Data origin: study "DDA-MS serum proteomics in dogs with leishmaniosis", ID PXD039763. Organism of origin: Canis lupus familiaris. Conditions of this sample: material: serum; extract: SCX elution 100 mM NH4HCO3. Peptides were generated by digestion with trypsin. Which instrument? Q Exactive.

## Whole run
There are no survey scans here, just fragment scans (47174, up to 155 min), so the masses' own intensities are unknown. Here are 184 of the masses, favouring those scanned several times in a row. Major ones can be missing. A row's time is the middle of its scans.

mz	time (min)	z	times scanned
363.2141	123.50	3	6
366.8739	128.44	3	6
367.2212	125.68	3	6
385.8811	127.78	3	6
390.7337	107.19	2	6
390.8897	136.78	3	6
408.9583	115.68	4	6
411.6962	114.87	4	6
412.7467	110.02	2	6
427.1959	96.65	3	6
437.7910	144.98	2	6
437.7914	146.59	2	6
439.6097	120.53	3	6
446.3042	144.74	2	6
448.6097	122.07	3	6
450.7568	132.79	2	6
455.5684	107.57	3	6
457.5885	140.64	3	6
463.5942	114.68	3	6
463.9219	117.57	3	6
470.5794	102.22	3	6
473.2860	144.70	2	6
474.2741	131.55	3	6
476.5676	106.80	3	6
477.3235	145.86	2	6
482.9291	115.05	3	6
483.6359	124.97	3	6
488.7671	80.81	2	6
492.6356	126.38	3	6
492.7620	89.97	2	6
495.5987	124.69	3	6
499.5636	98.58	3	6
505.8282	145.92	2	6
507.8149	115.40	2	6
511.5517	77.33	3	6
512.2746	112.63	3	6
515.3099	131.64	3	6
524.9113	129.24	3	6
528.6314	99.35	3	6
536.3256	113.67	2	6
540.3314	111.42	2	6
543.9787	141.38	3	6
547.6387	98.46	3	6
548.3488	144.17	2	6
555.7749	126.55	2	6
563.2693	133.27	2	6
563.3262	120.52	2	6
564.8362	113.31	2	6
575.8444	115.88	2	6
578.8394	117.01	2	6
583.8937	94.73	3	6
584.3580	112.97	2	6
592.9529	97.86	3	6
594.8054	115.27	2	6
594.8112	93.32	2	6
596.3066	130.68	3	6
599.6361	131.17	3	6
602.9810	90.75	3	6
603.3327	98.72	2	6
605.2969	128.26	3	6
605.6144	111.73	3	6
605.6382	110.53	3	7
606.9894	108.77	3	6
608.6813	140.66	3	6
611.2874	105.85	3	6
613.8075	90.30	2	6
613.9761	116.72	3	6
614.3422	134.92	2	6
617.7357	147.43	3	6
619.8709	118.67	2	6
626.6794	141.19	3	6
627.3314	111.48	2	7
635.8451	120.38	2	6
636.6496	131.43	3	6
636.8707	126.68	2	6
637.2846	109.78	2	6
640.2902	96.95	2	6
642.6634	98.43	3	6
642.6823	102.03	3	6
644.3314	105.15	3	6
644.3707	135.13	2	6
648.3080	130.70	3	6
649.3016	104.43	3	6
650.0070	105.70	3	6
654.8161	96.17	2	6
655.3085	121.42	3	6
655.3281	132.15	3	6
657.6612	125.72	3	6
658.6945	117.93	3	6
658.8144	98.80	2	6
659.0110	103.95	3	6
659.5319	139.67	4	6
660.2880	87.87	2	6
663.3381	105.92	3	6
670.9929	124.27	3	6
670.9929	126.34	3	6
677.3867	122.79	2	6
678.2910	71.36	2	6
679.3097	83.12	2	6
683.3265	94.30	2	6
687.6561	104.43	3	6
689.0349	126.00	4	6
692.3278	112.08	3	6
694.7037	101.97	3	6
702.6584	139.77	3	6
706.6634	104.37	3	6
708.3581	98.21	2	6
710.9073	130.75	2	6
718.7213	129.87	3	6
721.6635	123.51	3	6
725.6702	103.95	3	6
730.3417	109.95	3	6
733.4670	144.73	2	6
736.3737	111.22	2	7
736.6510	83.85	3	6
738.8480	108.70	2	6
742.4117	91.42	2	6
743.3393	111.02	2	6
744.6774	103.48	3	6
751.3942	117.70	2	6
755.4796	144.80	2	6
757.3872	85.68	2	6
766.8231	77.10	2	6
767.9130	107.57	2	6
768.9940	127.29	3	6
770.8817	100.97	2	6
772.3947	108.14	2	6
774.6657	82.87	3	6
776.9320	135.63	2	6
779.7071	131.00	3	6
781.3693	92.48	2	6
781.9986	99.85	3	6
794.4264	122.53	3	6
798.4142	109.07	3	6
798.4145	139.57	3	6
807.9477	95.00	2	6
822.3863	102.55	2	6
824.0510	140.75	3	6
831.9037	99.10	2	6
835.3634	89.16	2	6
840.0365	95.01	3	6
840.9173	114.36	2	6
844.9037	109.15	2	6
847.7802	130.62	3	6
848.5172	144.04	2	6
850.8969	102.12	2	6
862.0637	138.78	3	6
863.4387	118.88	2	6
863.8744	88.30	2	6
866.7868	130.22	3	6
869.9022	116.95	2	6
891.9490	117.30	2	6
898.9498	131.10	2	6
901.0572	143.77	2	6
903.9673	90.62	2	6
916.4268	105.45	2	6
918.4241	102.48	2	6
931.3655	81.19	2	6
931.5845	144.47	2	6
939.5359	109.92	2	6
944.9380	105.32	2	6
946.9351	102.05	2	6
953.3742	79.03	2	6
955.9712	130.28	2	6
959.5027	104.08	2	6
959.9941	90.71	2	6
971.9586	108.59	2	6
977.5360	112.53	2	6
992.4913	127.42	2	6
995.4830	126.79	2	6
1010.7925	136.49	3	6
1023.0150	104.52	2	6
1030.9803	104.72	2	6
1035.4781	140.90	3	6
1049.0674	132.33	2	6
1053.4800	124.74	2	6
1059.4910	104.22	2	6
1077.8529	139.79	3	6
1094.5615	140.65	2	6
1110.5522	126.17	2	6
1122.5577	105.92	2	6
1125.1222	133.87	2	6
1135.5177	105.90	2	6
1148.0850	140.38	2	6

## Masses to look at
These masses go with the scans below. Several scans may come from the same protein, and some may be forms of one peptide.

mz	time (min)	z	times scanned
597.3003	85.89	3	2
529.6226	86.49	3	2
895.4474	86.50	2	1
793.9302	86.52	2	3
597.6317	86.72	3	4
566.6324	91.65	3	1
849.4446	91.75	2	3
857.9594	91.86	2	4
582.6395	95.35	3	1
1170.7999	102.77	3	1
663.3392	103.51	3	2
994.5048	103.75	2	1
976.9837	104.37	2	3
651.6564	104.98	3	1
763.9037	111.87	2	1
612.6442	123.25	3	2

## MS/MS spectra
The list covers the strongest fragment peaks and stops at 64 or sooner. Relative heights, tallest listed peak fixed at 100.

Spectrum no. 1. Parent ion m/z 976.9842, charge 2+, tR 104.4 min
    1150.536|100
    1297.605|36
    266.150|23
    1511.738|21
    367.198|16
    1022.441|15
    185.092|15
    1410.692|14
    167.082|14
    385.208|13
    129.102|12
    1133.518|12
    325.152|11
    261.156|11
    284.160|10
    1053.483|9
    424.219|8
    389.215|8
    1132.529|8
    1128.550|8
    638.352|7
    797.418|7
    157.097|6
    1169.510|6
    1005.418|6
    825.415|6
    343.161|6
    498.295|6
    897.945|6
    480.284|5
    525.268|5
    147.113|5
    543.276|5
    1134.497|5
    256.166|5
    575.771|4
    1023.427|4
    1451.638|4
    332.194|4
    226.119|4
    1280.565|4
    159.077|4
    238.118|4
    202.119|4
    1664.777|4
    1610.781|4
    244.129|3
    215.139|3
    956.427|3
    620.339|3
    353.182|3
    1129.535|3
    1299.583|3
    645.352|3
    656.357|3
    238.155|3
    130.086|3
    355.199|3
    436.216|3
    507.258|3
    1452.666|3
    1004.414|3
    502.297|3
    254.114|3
Interpreted peaks:
y1 +K 147.113
y2 +N 261.156
y3 +A 332.194
y4 +G 389.215
y5 +L 502.297
y9 956.427
y10 +P 1053.483
y11 +P 1150.536
y11^2 575.771
y12 +F 1297.605
y13 +L 1410.692
y14 +T 1511.738
y17^2 +PSV 897.945
b2 +AS 159.077
b4 +PS 343.161
b6 +VT 543.276
b7 +L 656.357
y1-H2O 129.102
y1-NH3 130.086
y2-NH3 244.129
y11-H2O 1132.529
y11-NH3 1133.518
y12-NH3 1280.565
b3-H2O 238.118
b4-H2O 325.152
b5-H2O 424.219
b6-H2O 525.268
b7-H2O 638.352
internal SP-CO 157.097
internal SP-H2O 167.082
internal SP 185.092
internal TL 215.139
internal PSV-H2O 266.150
internal PSV 284.160
internal PSVT 385.208
internal PSVTL 498.295
Call: ASPSVTLFPPSSEELGANK, carrying a sodium ion in place of a proton (+21.982 Da) at an undetermined site
Reliability: 90%
Alternative assignments: n/a
From: Ig-like domain-containing protein (A0A8C0P0U2)

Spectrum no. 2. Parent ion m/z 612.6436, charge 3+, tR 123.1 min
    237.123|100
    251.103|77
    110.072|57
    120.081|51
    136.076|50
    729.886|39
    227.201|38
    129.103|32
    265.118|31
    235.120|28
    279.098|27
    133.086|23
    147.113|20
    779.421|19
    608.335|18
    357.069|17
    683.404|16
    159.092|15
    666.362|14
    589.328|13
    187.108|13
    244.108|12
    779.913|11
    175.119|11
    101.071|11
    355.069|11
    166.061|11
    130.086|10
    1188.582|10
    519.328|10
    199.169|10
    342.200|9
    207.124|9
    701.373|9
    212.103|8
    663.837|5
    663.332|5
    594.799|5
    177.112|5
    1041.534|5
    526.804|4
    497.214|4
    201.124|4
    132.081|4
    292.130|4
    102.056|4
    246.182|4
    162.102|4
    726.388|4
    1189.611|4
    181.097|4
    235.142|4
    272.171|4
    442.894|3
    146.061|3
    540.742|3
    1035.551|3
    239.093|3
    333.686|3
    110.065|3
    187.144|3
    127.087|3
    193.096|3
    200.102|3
Interpreted peaks:
y1 +R 175.119
y2 +P 272.171
y6 683.404
y6^2 342.200
y9^2 +QQL 526.804
y10^2 +Y 608.335
y11^2 +W 701.373
y12^2 +G 729.886
y13^2 +V 779.421
b2 +DY 279.098
y6-NH3^2 333.686
a2 251.103
imm Q 101.071
imm Y 136.076
imm W 159.092
Call: DYVGWYQQLPGTRPR
Reliability: 99%
Alternative assignments: n/a
From: a variant or close relative of Ig-like domain-containing protein (A0A8C0P0U2)

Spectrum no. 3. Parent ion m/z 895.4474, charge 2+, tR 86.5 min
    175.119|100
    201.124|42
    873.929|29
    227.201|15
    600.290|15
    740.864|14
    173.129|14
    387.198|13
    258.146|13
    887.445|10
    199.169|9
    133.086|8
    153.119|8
Interpreted peaks:
y1 +R 175.119
y3 +PD 387.198
b2 +TV 201.124
a2 173.129
Call: TVIYDNSNRPSGVPDR
Reliability: 60%
Alternative assignments: n/a
From: a variant or close relative of Ig-like domain-containing protein (A0A8C0P0U2), if the peptide is right

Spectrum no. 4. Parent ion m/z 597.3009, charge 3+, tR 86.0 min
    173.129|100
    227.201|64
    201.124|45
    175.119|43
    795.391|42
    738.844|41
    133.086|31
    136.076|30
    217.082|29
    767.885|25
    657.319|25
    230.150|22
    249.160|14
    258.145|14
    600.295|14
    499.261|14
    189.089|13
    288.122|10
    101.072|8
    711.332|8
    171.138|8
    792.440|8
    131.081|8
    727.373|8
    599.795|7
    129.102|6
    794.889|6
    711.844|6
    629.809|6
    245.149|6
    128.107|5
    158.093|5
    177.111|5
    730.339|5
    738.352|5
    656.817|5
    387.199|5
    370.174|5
Interpreted peaks:
y1 +R 175.119
y3 +PD 387.199
y7 727.373
y9^2 +NR 499.261
y11^2 +NS 599.795
y12^2 +D 657.319
y13^2 +Y 738.844
y14^2 +I 795.391
b2 +TV 201.124
y1-NH3 158.093
y3-NH3 370.174
y13-NH3^2 730.339
a2 173.129
imm Y 136.076
Call: TVIYDNSNRPSGVPDR
Reliability: 99%
Alternative assignments: n/a
From: a variant or close relative of Ig-like domain-containing protein (A0A8C0P0U2)

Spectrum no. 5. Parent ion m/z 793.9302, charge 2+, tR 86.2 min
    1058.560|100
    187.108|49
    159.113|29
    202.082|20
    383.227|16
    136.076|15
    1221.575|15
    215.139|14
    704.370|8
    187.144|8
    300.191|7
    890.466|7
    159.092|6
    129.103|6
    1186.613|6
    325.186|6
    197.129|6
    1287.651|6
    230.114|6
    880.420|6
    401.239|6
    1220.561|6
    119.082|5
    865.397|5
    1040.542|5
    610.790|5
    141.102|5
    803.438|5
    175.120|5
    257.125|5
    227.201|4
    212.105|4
Interpreted peaks:
y1 +R 175.120
y7 704.370
y8 +V 803.438
y9 +S 890.466
y11 +PA 1058.560
y12 +Q 1186.613
b2 +SV 187.108
b3 +L 300.191
b4 +T 401.239
y11-H2O 1040.542
b4-H2O 383.227
a2 159.113
internal LT-CO 187.144
internal LT-H2O 197.129
internal TQ-H2O 212.105
internal LT 215.139
internal TQ 230.114
Call: SVLTQPASVSGSLGQR
Reliability: 99%
Alternative assignments: n/a
From: Ig-like domain-containing protein (A0A8C0P0U2)

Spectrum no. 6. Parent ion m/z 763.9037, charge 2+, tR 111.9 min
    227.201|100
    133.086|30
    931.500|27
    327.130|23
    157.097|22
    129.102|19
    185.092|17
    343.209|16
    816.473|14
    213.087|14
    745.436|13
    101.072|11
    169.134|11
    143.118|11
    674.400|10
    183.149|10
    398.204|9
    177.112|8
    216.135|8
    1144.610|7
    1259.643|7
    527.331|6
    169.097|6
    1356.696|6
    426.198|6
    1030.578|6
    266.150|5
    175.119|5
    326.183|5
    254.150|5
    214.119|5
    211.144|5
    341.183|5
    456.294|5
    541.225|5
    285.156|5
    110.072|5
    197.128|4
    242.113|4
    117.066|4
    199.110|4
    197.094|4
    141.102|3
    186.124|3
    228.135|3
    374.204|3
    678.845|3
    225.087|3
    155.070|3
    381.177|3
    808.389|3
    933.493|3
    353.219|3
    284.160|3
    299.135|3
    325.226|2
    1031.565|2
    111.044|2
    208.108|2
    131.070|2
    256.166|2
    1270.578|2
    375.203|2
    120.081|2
Interpreted peaks:
y1 +R 175.119
y3 +PA 343.209
y4 +L 456.294
y5 +A 527.331
y6 +F 674.400
y7 +A 745.436
y8 +A 816.473
y9 +D 931.500
y10 +V 1030.578
y11 +N 1144.610
y12 +D 1259.643
y13 +P 1356.696
y13^2 678.845
y3-NH3 326.183
a2 143.118
internal PDN 327.130
internal ALPA 353.219
internal PDNV 426.198
internal PDNVD 541.225
imm F 120.081
Call: GIPDNVDAAFALPAR
Reliability: 99%
Alternative assignments: n/a
From: Homeobox protein SEBOX (VTN, A0A8I3N567)

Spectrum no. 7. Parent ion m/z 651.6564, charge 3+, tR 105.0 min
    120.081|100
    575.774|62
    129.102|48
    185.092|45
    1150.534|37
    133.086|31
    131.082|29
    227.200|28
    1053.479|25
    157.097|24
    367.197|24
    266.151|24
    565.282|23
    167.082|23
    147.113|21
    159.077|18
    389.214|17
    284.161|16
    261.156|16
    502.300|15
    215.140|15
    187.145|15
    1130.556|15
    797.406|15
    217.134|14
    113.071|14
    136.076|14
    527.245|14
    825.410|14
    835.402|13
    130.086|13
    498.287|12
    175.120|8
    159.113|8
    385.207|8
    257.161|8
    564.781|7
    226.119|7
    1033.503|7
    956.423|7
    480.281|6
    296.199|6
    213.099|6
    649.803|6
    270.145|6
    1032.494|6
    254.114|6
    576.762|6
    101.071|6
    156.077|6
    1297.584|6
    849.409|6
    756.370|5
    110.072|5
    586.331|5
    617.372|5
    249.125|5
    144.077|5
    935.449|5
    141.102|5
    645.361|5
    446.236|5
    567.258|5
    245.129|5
Same neutral mass as scan 1, at another charge. A modification may sit on another residue here, which would move the fragments between the two sites. Recurring here: scan 1's y2, y4, y5, y9, y10, y11, y11^2 and y12.
Interpreted peaks:
y1 +K 147.113
y2 +N 261.156
y2^2 131.082
y4 +GA 389.214
y5 +L 502.300
y9 956.423
y10 +P 1053.479
y10^2 527.245
y11 +P 1150.534
y11^2 575.774
y12 +F 1297.584
y14^2 +TL 756.370
y16^2 +SV 849.409
b2 +AS 159.077
y1-H2O 129.102
y1-NH3 130.086
y11-NH3^2 567.258
y15-NH3^2 797.406
internal SP-CO 157.097
internal SP-H2O 167.082
internal SP 185.092
internal TL-CO 187.145
internal TL 215.140
internal FP-CO 217.134
internal FP 245.129
internal PSV-H2O 266.151
internal PSV 284.161
internal PSVT 385.207
internal PSVTLF 645.361
imm F 120.081
Call: ASPSVTLFPPSSEELGANK plus a sodium ion in place of a proton (+21.982 Da), site not determined
Reliability: 90%
Alternative assignments: n/a
From: Ig-like domain-containing protein (A0A8C0P0U2)

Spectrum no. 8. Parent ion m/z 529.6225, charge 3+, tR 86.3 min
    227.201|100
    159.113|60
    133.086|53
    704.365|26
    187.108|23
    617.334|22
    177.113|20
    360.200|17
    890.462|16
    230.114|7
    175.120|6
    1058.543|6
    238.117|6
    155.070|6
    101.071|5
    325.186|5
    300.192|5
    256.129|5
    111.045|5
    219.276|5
Same neutral mass as scan 5, in a different charge state and at about the same time. Recurring here: that scan's b2, b3, y1, y7, y9 and y11.
Interpreted peaks:
y1 +R 175.120
y3 +GQ 360.200
y6 +GSL 617.334
y7 +S 704.365
y9 +SV 890.462
y11 +PA 1058.543
b2 +SV 187.108
b3 +L 300.192
a2 159.113
internal TQ 230.114
internal PAS-H2O 238.117
internal PAS 256.129
imm Q 101.071
Call: SVLTQPASVSGSLGQR
Reliability: 99%
Alternative assignments: n/a
From: Ig-like domain-containing protein (A0A8C0P0U2)

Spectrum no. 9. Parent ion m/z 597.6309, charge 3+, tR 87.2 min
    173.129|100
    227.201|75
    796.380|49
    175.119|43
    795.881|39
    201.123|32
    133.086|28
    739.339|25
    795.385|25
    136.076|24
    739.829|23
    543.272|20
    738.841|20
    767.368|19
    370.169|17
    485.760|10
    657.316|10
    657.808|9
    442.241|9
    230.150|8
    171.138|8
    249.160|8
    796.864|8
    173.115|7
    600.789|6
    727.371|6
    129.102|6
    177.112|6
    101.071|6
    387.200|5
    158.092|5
Against scan 4, the neutral mass is about 0.99 Da heavier. Shared peaks include that scan's b2, y1, y3 and y7. Shifted by that mass, divided by the ion's charge: scan 4's y12^2 to 657.808, y13^2 to 739.339, y14^2 to 795.881.
Interpreted peaks:
y1 +R 175.119
y3 +PD 387.200
y7 727.371
y8^2 +R 442.241
y10^2 +SN[Deamidated] 543.272
y12^2 +DN 657.808
y13^2 +Y 739.339
y14^2 +I 795.881
b2 +TV 201.123
y1-NH3 158.092
y3-NH3 370.169
a2 173.129
imm Y 136.076
y14^2 isotope 796.380
Call: TVIYDNSN[Deamidated]RPSGVPDR
Reliability: 95%
Alternative assignments: n/a
From: a variant or close relative of Ig-like domain-containing protein (A0A8C0P0U2)

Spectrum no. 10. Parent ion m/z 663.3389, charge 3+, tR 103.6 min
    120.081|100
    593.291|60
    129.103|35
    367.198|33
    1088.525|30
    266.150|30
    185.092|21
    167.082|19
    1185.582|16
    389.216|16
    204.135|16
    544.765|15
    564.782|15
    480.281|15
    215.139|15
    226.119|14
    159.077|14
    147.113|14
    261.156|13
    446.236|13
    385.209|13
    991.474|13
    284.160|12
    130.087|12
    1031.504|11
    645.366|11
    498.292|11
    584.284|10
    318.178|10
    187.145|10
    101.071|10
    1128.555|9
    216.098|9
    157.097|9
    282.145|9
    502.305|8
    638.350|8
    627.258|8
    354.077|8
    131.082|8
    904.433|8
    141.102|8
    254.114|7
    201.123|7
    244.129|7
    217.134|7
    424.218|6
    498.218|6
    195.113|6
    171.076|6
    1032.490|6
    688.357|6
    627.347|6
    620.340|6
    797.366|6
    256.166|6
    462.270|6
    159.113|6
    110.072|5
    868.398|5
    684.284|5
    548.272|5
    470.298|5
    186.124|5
Compared with scan 1, the neutral mass is about 35.04 Da heavier. Recurring here: scan 1's b2, y1, y2, y4 and y5. Moved by the same mass, divided by the ion's charge: scan 1's y9 to 991.474, y10 to 1088.525, y11 to 1185.582, y11^2 to 593.291.
Interpreted peaks:
y1 +K 147.113
y2 +N 261.156
y2^2 131.082
y4 +GA 389.216
y4^2 195.113
y5 +L 502.305
y6 +E[Carbamidomethyl] 688.357
y8 +SE 904.433
y9 +S 991.474
y10 +P 1088.525
y10^2 544.765
y11 +P 1185.582
y11^2 593.291
b2 +AS 159.077
y1-H2O 129.103
y1-NH3 130.087
y2-NH3 244.129
y11-H2O^2 584.284
b5-H2O 424.218
b7-H2O 638.350
internal SP-CO 157.097
internal SP-H2O 167.082
internal SP 185.092
internal TL-CO 187.145
internal VT 201.123
internal TL 215.139
internal PSV-H2O 266.150
internal PPS 282.145
internal PSV 284.160
internal PSVT 385.209
internal PPSSE 498.218
internal PSVTL 498.292
internal PSVTLF 645.366
internal PPSSEE[Carbamidomethyl] 684.284
imm F 120.081
Call: ASPSVTLFPPSSEE[Carbamidomethyl]LGANK
Reliability: 65%
Alternative assignments: ASPSVTLFPPSSE[Carbamidomethyl]ELGANK (10%)
The peaks do not settle the modification site.
From: Ig-like domain-containing protein (A0A8C0P0U2), if the peptide is right

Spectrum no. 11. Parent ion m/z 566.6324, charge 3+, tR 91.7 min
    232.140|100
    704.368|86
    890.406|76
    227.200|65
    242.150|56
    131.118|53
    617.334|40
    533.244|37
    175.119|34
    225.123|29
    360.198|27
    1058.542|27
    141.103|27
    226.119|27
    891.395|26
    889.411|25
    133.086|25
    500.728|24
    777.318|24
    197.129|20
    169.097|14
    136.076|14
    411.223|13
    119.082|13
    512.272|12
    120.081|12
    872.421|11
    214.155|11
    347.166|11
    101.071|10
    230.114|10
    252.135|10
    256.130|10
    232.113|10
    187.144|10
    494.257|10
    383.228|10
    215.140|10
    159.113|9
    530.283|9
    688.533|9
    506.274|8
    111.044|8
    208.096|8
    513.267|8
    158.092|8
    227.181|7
Against scan 5, this peptide measures about 111.03 Da heavier. Recurring here: scan 5's y1 and y7. Moved by the same mass: that scan's b3 to 411.223 (b4 here), b4 to 512.272 (b5 here).
Interpreted peaks:
y1 +R 175.119
y3 +GQ 360.198
y6 +GSL 617.334
y7 +S 704.368
b4 411.223
b5 +T 512.272
y1-NH3 158.092
b5-H2O 494.257
a4 383.228
internal PAS 256.130
imm Q 101.071
Call: [Gln->pyro-Glu]-QSVLTQPASVSGSLGQR
Reliability: 90%
Alternative assignments: n/a
From: Ig-like domain-containing protein (A0A8C0P0U2)

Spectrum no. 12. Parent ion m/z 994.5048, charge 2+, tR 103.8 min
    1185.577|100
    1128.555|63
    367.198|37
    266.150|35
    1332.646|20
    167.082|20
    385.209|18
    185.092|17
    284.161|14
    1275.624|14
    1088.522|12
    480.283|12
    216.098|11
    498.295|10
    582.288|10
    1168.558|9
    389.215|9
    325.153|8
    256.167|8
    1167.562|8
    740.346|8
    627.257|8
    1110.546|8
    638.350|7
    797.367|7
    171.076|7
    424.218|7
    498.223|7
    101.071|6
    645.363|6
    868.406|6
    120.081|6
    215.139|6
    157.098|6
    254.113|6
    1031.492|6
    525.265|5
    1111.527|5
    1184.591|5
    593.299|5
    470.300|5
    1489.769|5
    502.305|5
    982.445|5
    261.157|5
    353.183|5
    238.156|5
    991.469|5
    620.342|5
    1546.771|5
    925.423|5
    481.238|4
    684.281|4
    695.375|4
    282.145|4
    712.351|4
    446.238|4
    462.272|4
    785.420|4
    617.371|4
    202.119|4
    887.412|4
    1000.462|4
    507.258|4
Interpreted peaks:
y2 +NK 261.157
y4 +GA 389.215
y5 +L 502.305
y9 991.469
y10 +P 1088.522
y11 +P 1185.577
y11^2 593.299
y12 +F 1332.646
y14 +TL 1546.771
y8-NH3 887.412
y11-H2O 1167.562
y11-NH3 1168.558
b4-H2O 325.153
b5-H2O 424.218
b6-H2O 525.265
b7-H2O 638.350
b8-H2O 785.420
internal PSV-H2O 266.150
internal PPS 282.145
internal PSV 284.161
internal PSVT 385.209
internal PPSSE 498.223
internal PSVTL 498.295
internal PSVTLF 645.363
internal PPSSEE[Carbamidomethyl] 684.281
imm F 120.081
Call: ASPSVTLFPPSSEE[Carbamidomethyl]LGANK
Reliability: 20%
Alternative assignments: ASPSVTLFPPSSE[Carbamidomethyl]ELGANK (20%)
The peaks do not settle the modification site.
From: Ig-like domain-containing protein (A0A8C0P0U2), if the peptide is right

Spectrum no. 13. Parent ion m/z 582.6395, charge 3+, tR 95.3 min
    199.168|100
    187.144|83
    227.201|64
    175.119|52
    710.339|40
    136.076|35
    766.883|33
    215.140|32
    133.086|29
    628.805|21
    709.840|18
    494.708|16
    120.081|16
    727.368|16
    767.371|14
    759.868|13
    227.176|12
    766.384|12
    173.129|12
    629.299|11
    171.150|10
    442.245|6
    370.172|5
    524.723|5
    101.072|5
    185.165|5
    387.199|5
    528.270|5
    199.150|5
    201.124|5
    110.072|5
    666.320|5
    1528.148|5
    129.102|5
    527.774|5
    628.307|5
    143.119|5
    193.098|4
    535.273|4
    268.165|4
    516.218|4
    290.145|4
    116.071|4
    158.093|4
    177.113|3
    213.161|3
Interpreted peaks:
y1 +R 175.119
y2 +D 290.145
y3 +P 387.199
y7 727.368
y8^2 +R 442.245
y10^2 +GN 527.774
y12^2 +SD 628.805
y13^2 +Y 710.339
y14^2 +V 759.868
b2 +LL 227.176
y1-NH3 158.093
y3-NH3 370.172
imm Y 136.076
Call: LLVYSDGNRPSGVPDR with an M+1 precursor
Reliability: 90%
Alternative assignments: n/a
From: a variant or close relative of Ig-like domain-containing protein (A0A8C0P0P9)

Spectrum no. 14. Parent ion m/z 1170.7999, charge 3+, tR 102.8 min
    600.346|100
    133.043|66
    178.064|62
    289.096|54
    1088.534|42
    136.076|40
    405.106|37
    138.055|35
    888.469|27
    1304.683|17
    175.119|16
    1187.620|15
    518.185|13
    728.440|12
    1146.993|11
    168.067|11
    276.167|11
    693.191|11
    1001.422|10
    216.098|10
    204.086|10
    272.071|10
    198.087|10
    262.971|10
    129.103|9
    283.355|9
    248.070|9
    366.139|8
Interpreted peaks:
y1 +R 175.119
y2 +T 276.167
y5 +PQV 600.346
y6 +K 728.440
y7 +C[Carbamidomethyl] 888.469
y9 +AE 1088.534
y10 +V 1187.620
y16^2 1001.422
y18^2 +YQ 1146.993
b2 +C[Carbamidomethyl]Q 289.096
b5 +C[Carbamidomethyl]DE 693.191
b2-NH3 272.071
a1 133.043
internal QS-H2O 198.087
internal QS 216.098
internal C[Carbamidomethyl]S 248.070
internal C[Carbamidomethyl]DE 405.106
imm Y 136.076
Call: C[Carbamidomethyl]QC[Carbamidomethyl]DELC[Carbamidomethyl]SYYQSC[Carbamidomethyl]C[Carbamidomethyl]EDYVAEC[Carbamidomethyl]KPQVTR with an M+2 precursor
Reliability: 90%
Alternative assignments: n/a
From: Homeobox protein SEBOX (VTN, A0A8I3N567)

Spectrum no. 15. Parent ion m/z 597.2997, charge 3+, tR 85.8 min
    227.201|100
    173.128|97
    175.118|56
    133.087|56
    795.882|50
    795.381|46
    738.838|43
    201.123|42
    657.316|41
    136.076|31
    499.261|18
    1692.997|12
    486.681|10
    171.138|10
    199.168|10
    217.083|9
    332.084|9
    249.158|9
The same precursor as scan 4 and at about the same time. The peaks in common include that scan's b2, y1, y9^2, y12^2, y13^2 and y14^2.
Interpreted peaks:
y1 +R 175.118
y9^2 499.261
y12^2 +DNS 657.316
y13^2 +Y 738.838
y14^2 +I 795.381
b2 +TV 201.123
a2 173.128
imm Y 136.076
y14^2 isotope 795.882
Call: TVIYDNSNRPSGVPDR
Reliability: 90%
Alternative assignments: n/a
From: a variant or close relative of Ig-like domain-containing protein (A0A8C0P0U2)

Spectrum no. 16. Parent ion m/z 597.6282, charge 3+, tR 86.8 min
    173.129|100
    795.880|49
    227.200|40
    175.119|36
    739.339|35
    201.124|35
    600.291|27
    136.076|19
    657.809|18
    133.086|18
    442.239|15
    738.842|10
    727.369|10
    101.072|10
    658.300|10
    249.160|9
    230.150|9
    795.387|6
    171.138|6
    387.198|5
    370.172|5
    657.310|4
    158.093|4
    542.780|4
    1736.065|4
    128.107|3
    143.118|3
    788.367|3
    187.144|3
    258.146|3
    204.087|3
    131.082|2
Same precursor as scan 9 and at about the same time. A modification may sit on another residue here, which would move the fragments between the two sites. The peaks in common include that scan's b2, y1, y3, y7, y8^2, y12^2, y13^2 and y14^2.
Interpreted peaks:
y1 +R 175.119
y3 +PD 387.198
y7 727.369
y8^2 +R 442.239
y10^2 +SN 542.780
y11^2 +N[Deamidated] 600.291
y12^2 +D 657.809
y13^2 +Y 739.339
y14^2 +I 795.880
b2 +TV 201.124
y1-NH3 158.093
y3-NH3 370.172
a2 173.129
imm Y 136.076
Call: TVIYDN[Deamidated]SNRPSGVPDR
Reliability: 80%
Alternative assignments: TVIYDNSN[Deamidated]RPSGVPDR (20%)
The peaks do not settle the modification site.
From: a variant or close relative of Ig-like domain-containing protein (A0A8C0P0U2)

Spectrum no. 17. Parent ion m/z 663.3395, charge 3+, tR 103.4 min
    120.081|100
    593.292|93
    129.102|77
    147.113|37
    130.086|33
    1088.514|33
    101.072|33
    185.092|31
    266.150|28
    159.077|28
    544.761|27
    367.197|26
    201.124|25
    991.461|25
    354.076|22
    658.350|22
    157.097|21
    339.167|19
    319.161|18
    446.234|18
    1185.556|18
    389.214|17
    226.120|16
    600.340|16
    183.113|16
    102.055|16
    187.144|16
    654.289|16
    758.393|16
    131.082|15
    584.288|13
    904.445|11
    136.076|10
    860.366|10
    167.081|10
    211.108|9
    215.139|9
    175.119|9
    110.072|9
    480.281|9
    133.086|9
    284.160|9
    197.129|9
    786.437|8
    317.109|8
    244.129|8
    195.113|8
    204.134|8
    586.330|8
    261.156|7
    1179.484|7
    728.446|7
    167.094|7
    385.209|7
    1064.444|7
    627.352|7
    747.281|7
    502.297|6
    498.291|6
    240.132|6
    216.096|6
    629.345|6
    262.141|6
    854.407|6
Interpreted peaks:
y1 +K 147.113
y2 +N 261.156
y2^2 131.082
y4 +GA 389.214
y4^2 195.113
y5 +L 502.297
y8 +SEE[Carbamidomethyl] 904.445
y9 +S 991.461
y10 +P 1088.514
y10^2 544.761
y11^2 +P 593.292
b2 +AS 159.077
y1-H2O 129.102
y1-NH3 130.086
y2-NH3 244.129
y11-H2O^2 584.288
internal SP-CO 157.097
internal SP-H2O 167.081
internal VT-H2O 183.113
internal SP 185.092
internal TL-CO 187.144
internal TL-H2O 197.129
internal VT 201.124
internal TL 215.139
internal PSV-H2O 266.150
internal PSV 284.160
internal PSVT 385.209
internal PSVTL 498.291
imm E 102.055
imm F 120.081
Call: ASPSVTLFPPSSEE[Carbamidomethyl]LGANK
Reliability: 35%
Alternative assignments: ASPSVTLFPPSSE[Carbamidomethyl]ELGANK (35%)
The peaks do not settle the modification site.
From: Ig-like domain-containing protein (A0A8C0P0U2), if the peptide is right

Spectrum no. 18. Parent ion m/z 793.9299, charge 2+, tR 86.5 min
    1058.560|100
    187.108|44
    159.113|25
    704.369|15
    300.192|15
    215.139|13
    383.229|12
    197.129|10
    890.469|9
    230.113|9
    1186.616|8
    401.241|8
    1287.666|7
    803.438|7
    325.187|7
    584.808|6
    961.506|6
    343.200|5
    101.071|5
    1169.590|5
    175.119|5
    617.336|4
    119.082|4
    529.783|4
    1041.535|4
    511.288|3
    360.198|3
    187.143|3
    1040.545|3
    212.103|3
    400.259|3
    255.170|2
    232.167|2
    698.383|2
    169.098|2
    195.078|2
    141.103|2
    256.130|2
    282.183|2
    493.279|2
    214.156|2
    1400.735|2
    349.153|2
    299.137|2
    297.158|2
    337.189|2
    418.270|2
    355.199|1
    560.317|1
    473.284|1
Same neutral mass as scan 8, at another charge and at about the same time. Recurring here: scan 8's b2, b3, y1, y3, y6, y7, y9 and y11.
Interpreted peaks:
y1 +R 175.119
y3 +GQ 360.198
y4 +L 473.284
y5 +S 560.317
y6 +G 617.336
y7 +S 704.369
y8 +V 803.438
y9 +S 890.469
y10 +A 961.506
y11 +P 1058.560
y11^2 529.783
y12 +Q 1186.616
y13 +T 1287.666
b2 +SV 187.108
b3 +L 300.192
b4 +T 401.241
y11-H2O 1040.545
y11-NH3 1041.535
y12-NH3 1169.590
y12-H2O^2 584.808
b2-H2O 169.098
b3-H2O 282.183
b4-H2O 383.229
b5-H2O 511.288
a2 159.113
internal LT-CO 187.143
internal LT-H2O 197.129
internal TQ-H2O 212.103
internal LT 215.139
internal TQ 230.113
internal PAS 256.130
internal QPA 297.158
internal LTQ-H2O 325.187
internal LTQ 343.200
internal PASV 355.199
imm Q 101.071
Call: SVLTQPASVSGSLGQR
Reliability: 99%
Alternative assignments: n/a
From: Ig-like domain-containing protein (A0A8C0P0U2)

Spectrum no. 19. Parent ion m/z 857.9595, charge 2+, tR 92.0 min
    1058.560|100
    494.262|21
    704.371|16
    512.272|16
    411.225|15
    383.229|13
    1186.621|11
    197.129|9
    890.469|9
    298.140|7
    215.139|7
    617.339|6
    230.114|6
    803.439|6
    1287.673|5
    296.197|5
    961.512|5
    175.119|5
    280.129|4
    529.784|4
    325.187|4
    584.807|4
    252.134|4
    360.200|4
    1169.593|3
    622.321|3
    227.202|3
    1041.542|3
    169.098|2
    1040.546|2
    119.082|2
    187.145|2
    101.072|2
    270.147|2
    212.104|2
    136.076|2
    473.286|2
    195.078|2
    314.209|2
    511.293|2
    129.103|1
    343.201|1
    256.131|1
Against scan 11, this peptide measures about 17.03 Da heavier. Shared peaks include that scan's y1, y3, y6 and y7.
Interpreted peaks:
y1 +R 175.119
y3 +GQ 360.200
y4 +L 473.286
y6 +GS 617.339
y7 +S 704.371
y8 +V 803.439
y9 +S 890.469
y10 +A 961.512
y11 +P 1058.560
y11^2 529.784
y12 +Q 1186.621
y13 +T 1287.673
y11-H2O 1040.546
y11-NH3 1041.542
y12-NH3 1169.593
y12-H2O^2 584.807
b3-NH3 298.140
b4-NH3 411.225
b5-H2O 511.293
b5-NH3 512.272
a1 101.072
internal PA 169.098
internal LT-CO 187.145
internal LT-H2O 197.129
internal TQ-H2O 212.104
internal LT 215.139
internal TQ 230.114
internal PAS 256.131
internal VLT-H2O 296.197
internal VLT 314.209
internal LTQ-H2O 325.187
internal LTQ 343.201
Call: QSVLTQPASVSGSLGQR
Reliability: 99%
Alternative assignments: n/a
From: Ig-like domain-containing protein (A0A8C0P0U2)

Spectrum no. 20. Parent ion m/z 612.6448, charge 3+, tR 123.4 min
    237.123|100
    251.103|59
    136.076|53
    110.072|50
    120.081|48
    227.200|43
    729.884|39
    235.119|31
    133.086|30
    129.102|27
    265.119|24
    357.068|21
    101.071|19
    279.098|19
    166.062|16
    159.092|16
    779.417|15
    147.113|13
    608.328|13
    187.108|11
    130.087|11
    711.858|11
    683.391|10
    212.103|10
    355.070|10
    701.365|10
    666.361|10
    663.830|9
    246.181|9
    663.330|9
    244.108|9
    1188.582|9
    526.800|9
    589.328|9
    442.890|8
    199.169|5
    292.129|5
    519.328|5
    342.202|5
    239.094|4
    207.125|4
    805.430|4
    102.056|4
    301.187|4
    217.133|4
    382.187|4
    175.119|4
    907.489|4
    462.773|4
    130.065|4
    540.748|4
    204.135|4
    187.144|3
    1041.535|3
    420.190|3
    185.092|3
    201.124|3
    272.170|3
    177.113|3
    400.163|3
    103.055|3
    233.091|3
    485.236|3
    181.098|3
Same precursor as scan 2 and at about the same time. Shared peaks include scan 2's y2, y6, y6^2, y9^2, y10^2, y11^2, y12^2 and y13^2.
Interpreted peaks:
y1 +R 175.119
y2 +P 272.170
y6 683.391
y6^2 342.202
y8^2 +QL 462.773
y9^2 +Q 526.800
y10^2 +Y 608.328
y11^2 +W 701.365
y12^2 +G 729.884
y13^2 +V 779.417
b2 +DY 279.098
y6-NH3 666.361
a2 251.103
internal YQQ 420.190
imm Q 101.071
imm Y 136.076
imm W 159.092
Call: DYVGWYQQLPGTRPR
Reliability: 99%
Alternative assignments: n/a
From: a variant or close relative of Ig-like domain-containing protein (A0A8C0P0U2)

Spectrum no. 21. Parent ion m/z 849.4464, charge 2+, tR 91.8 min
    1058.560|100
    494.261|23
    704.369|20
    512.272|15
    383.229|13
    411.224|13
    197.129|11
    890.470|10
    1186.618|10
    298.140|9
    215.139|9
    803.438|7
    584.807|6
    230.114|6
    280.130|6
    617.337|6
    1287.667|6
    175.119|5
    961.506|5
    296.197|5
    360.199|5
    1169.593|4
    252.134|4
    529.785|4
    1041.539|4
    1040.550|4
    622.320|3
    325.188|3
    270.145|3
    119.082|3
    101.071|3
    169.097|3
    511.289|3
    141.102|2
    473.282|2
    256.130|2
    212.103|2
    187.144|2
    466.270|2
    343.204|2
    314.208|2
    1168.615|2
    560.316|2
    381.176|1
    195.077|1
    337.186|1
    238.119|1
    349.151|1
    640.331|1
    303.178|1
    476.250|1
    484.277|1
Same neutral mass as scan 11, at another charge and at about the same time. Shared peaks include that scan's b4, b5, y1, y3, y6 and y7.
Interpreted peaks:
y1 +R 175.119
y2 +Q 303.178
y3 +G 360.199
y4 +L 473.282
y5 +S 560.316
y6 +G 617.337
y7 +S 704.369
y8 +V 803.438
y9 +S 890.470
y10 +A 961.506
y11 +P 1058.560
y11^2 529.785
y12 +Q 1186.618
y13 +T 1287.667
b3 +[Gln->pyro-Glu]-QSV 298.140
b4 +L 411.224
b5 +T 512.272
b6 +Q 640.331
y11-H2O 1040.550
y11-NH3 1041.539
y12-H2O 1168.615
y12-NH3 1169.593
y12-H2O^2 584.807
b3-H2O 280.130
b5-H2O 494.261
b6-H2O 622.320
a3 270.145
a4 383.229
a5 484.277
internal PA-CO 141.102
internal PA 169.097
internal LT-CO 187.144
internal LT-H2O 197.129
internal TQ-H2O 212.103
internal LT 215.139
internal TQ 230.114
internal PAS-H2O 238.119
internal PAS 256.130
internal VLT-H2O 296.197
internal VLT 314.208
imm Q 101.071
Call: [Gln->pyro-Glu]-QSVLTQPASVSGSLGQR
Reliability: 99%
Alternative assignments: n/a
From: Ig-like domain-containing protein (A0A8C0P0U2)

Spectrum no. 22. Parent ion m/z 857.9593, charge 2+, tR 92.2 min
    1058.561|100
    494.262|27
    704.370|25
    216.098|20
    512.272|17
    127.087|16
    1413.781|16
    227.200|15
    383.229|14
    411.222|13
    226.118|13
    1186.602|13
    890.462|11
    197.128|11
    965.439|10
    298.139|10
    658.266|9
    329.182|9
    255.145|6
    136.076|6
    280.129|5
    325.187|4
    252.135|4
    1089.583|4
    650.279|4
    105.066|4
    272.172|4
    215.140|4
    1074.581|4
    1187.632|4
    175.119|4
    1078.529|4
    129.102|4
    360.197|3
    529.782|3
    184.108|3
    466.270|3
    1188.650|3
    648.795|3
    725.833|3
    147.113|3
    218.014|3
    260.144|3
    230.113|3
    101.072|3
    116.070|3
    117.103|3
The same precursor as scan 19 and at about the same time. Recurring here: scan 19's y1, y3, y7, y9, y11, y11^2 and y12.
Interpreted peaks:
y1 +R 175.119
y3 +GQ 360.197
y7 704.370
y9 +SV 890.462
y11 +PA 1058.561
y11^2 529.782
y12 +Q 1186.602
b2 +QS 216.098
b3-NH3 298.139
b4-NH3 411.222
b5-NH3 512.272
a1 101.072
internal LT-H2O 197.128
internal LT 215.140
internal QP 226.118
internal TQ 230.113
Call: QSVLTQPASVSGSLGQR
Reliability: 90%
Alternative assignments: n/a
From: Ig-like domain-containing protein (A0A8C0P0U2)

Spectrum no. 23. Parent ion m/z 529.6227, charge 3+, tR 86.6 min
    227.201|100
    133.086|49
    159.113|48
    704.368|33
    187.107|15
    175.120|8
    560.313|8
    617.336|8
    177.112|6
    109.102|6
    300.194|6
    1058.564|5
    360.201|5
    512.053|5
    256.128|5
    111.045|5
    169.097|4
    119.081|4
Same neutral mass as scan 5, in a different charge state and at about the same time. The peaks in common include scan 5's b2, b3, y1, y7 and y11.
Interpreted peaks:
y1 +R 175.120
y3 +GQ 360.201
y5 +SL 560.313
y6 +G 617.336
y7 +S 704.368
y11 1058.564
b2 +SV 187.107
b3 +L 300.194
b2-H2O 169.097
a2 159.113
internal PAS 256.128
Call: SVLTQPASVSGSLGQR
Reliability: 99%
Alternative assignments: n/a
From: Ig-like domain-containing protein (A0A8C0P0U2)

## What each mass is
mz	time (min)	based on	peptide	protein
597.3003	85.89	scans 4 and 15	TVIYDNSNRPSGVPDR	a variant or close relative of Ig-like domain-containing protein (A0A8C0P0U2)
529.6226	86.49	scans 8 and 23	SVLTQPASVSGSLGQR	Ig-like domain-containing protein (A0A8C0P0U2)
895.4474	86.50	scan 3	TVIYDNSNRPSGVPDR (uncertain)	a variant or close relative of Ig-like domain-containing protein (A0A8C0P0U2), if the peptide is right
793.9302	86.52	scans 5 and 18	SVLTQPASVSGSLGQR	Ig-like domain-containing protein (A0A8C0P0U2)
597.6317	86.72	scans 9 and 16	TVIYDNSN[Deamidated]RPSGVPDR	a variant or close relative of Ig-like domain-containing protein (A0A8C0P0U2)
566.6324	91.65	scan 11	[Gln->pyro-Glu]-QSVLTQPASVSGSLGQR	Ig-like domain-containing protein (A0A8C0P0U2)
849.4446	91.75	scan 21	[Gln->pyro-Glu]-QSVLTQPASVSGSLGQR	Ig-like domain-containing protein (A0A8C0P0U2)
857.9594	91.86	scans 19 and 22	QSVLTQPASVSGSLGQR	Ig-like domain-containing protein (A0A8C0P0U2)
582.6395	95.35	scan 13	LLVYSDGNRPSGVPDR with an M+1 precursor	a variant or close relative of Ig-like domain-containing protein (A0A8C0P0P9)
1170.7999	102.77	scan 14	C[Carbamidomethyl]QC[Carbamidomethyl]DELC[Carbamidomethyl]SYYQSC[Carbamidomethyl]C[Carbamidomethyl]EDYVAEC[Carbamidomethyl]KPQVTR with an M+2 precursor	VTN
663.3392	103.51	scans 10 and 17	ASPSVTLFPPSSEE[Carbamidomethyl]LGANK (uncertain)	Ig-like domain-containing protein (A0A8C0P0U2), if the peptide is right
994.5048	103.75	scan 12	ASPSVTLFPPSSEE[Carbamidomethyl]LGANK (only a guess)	Ig-like domain-containing protein (A0A8C0P0U2), if the peptide is right
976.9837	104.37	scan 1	ASPSVTLFPPSSEELGANK with a sodium ion in place of a proton (+21.982 Da) (unlocalised)	Ig-like domain-containing protein (A0A8C0P0U2)
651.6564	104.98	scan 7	ASPSVTLFPPSSEELGANK with a sodium ion in place of a proton (+21.982 Da) (unlocalised)	Ig-like domain-containing protein (A0A8C0P0U2)
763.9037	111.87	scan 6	GIPDNVDAAFALPAR	VTN
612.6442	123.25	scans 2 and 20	DYVGWYQQLPGTRPR	a variant or close relative of Ig-like domain-containing protein (A0A8C0P0U2)

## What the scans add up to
- Scans 1, 2, 4, 5, 7, 8, 9, 11, 15, 16, 18, 19, 20, 21, 22 and 23: 5 peptides of Ig-like domain-containing protein (A0A8C0P0U2) or of its close relatives. Scans 3, 10, 12 and 17 may belong here too.
- Scans 6 and 14: 2 peptides of Homeobox protein SEBOX (VTN, A0A8I3N567). These scans cover residues 38-64 and 242-256 of its 612 residues.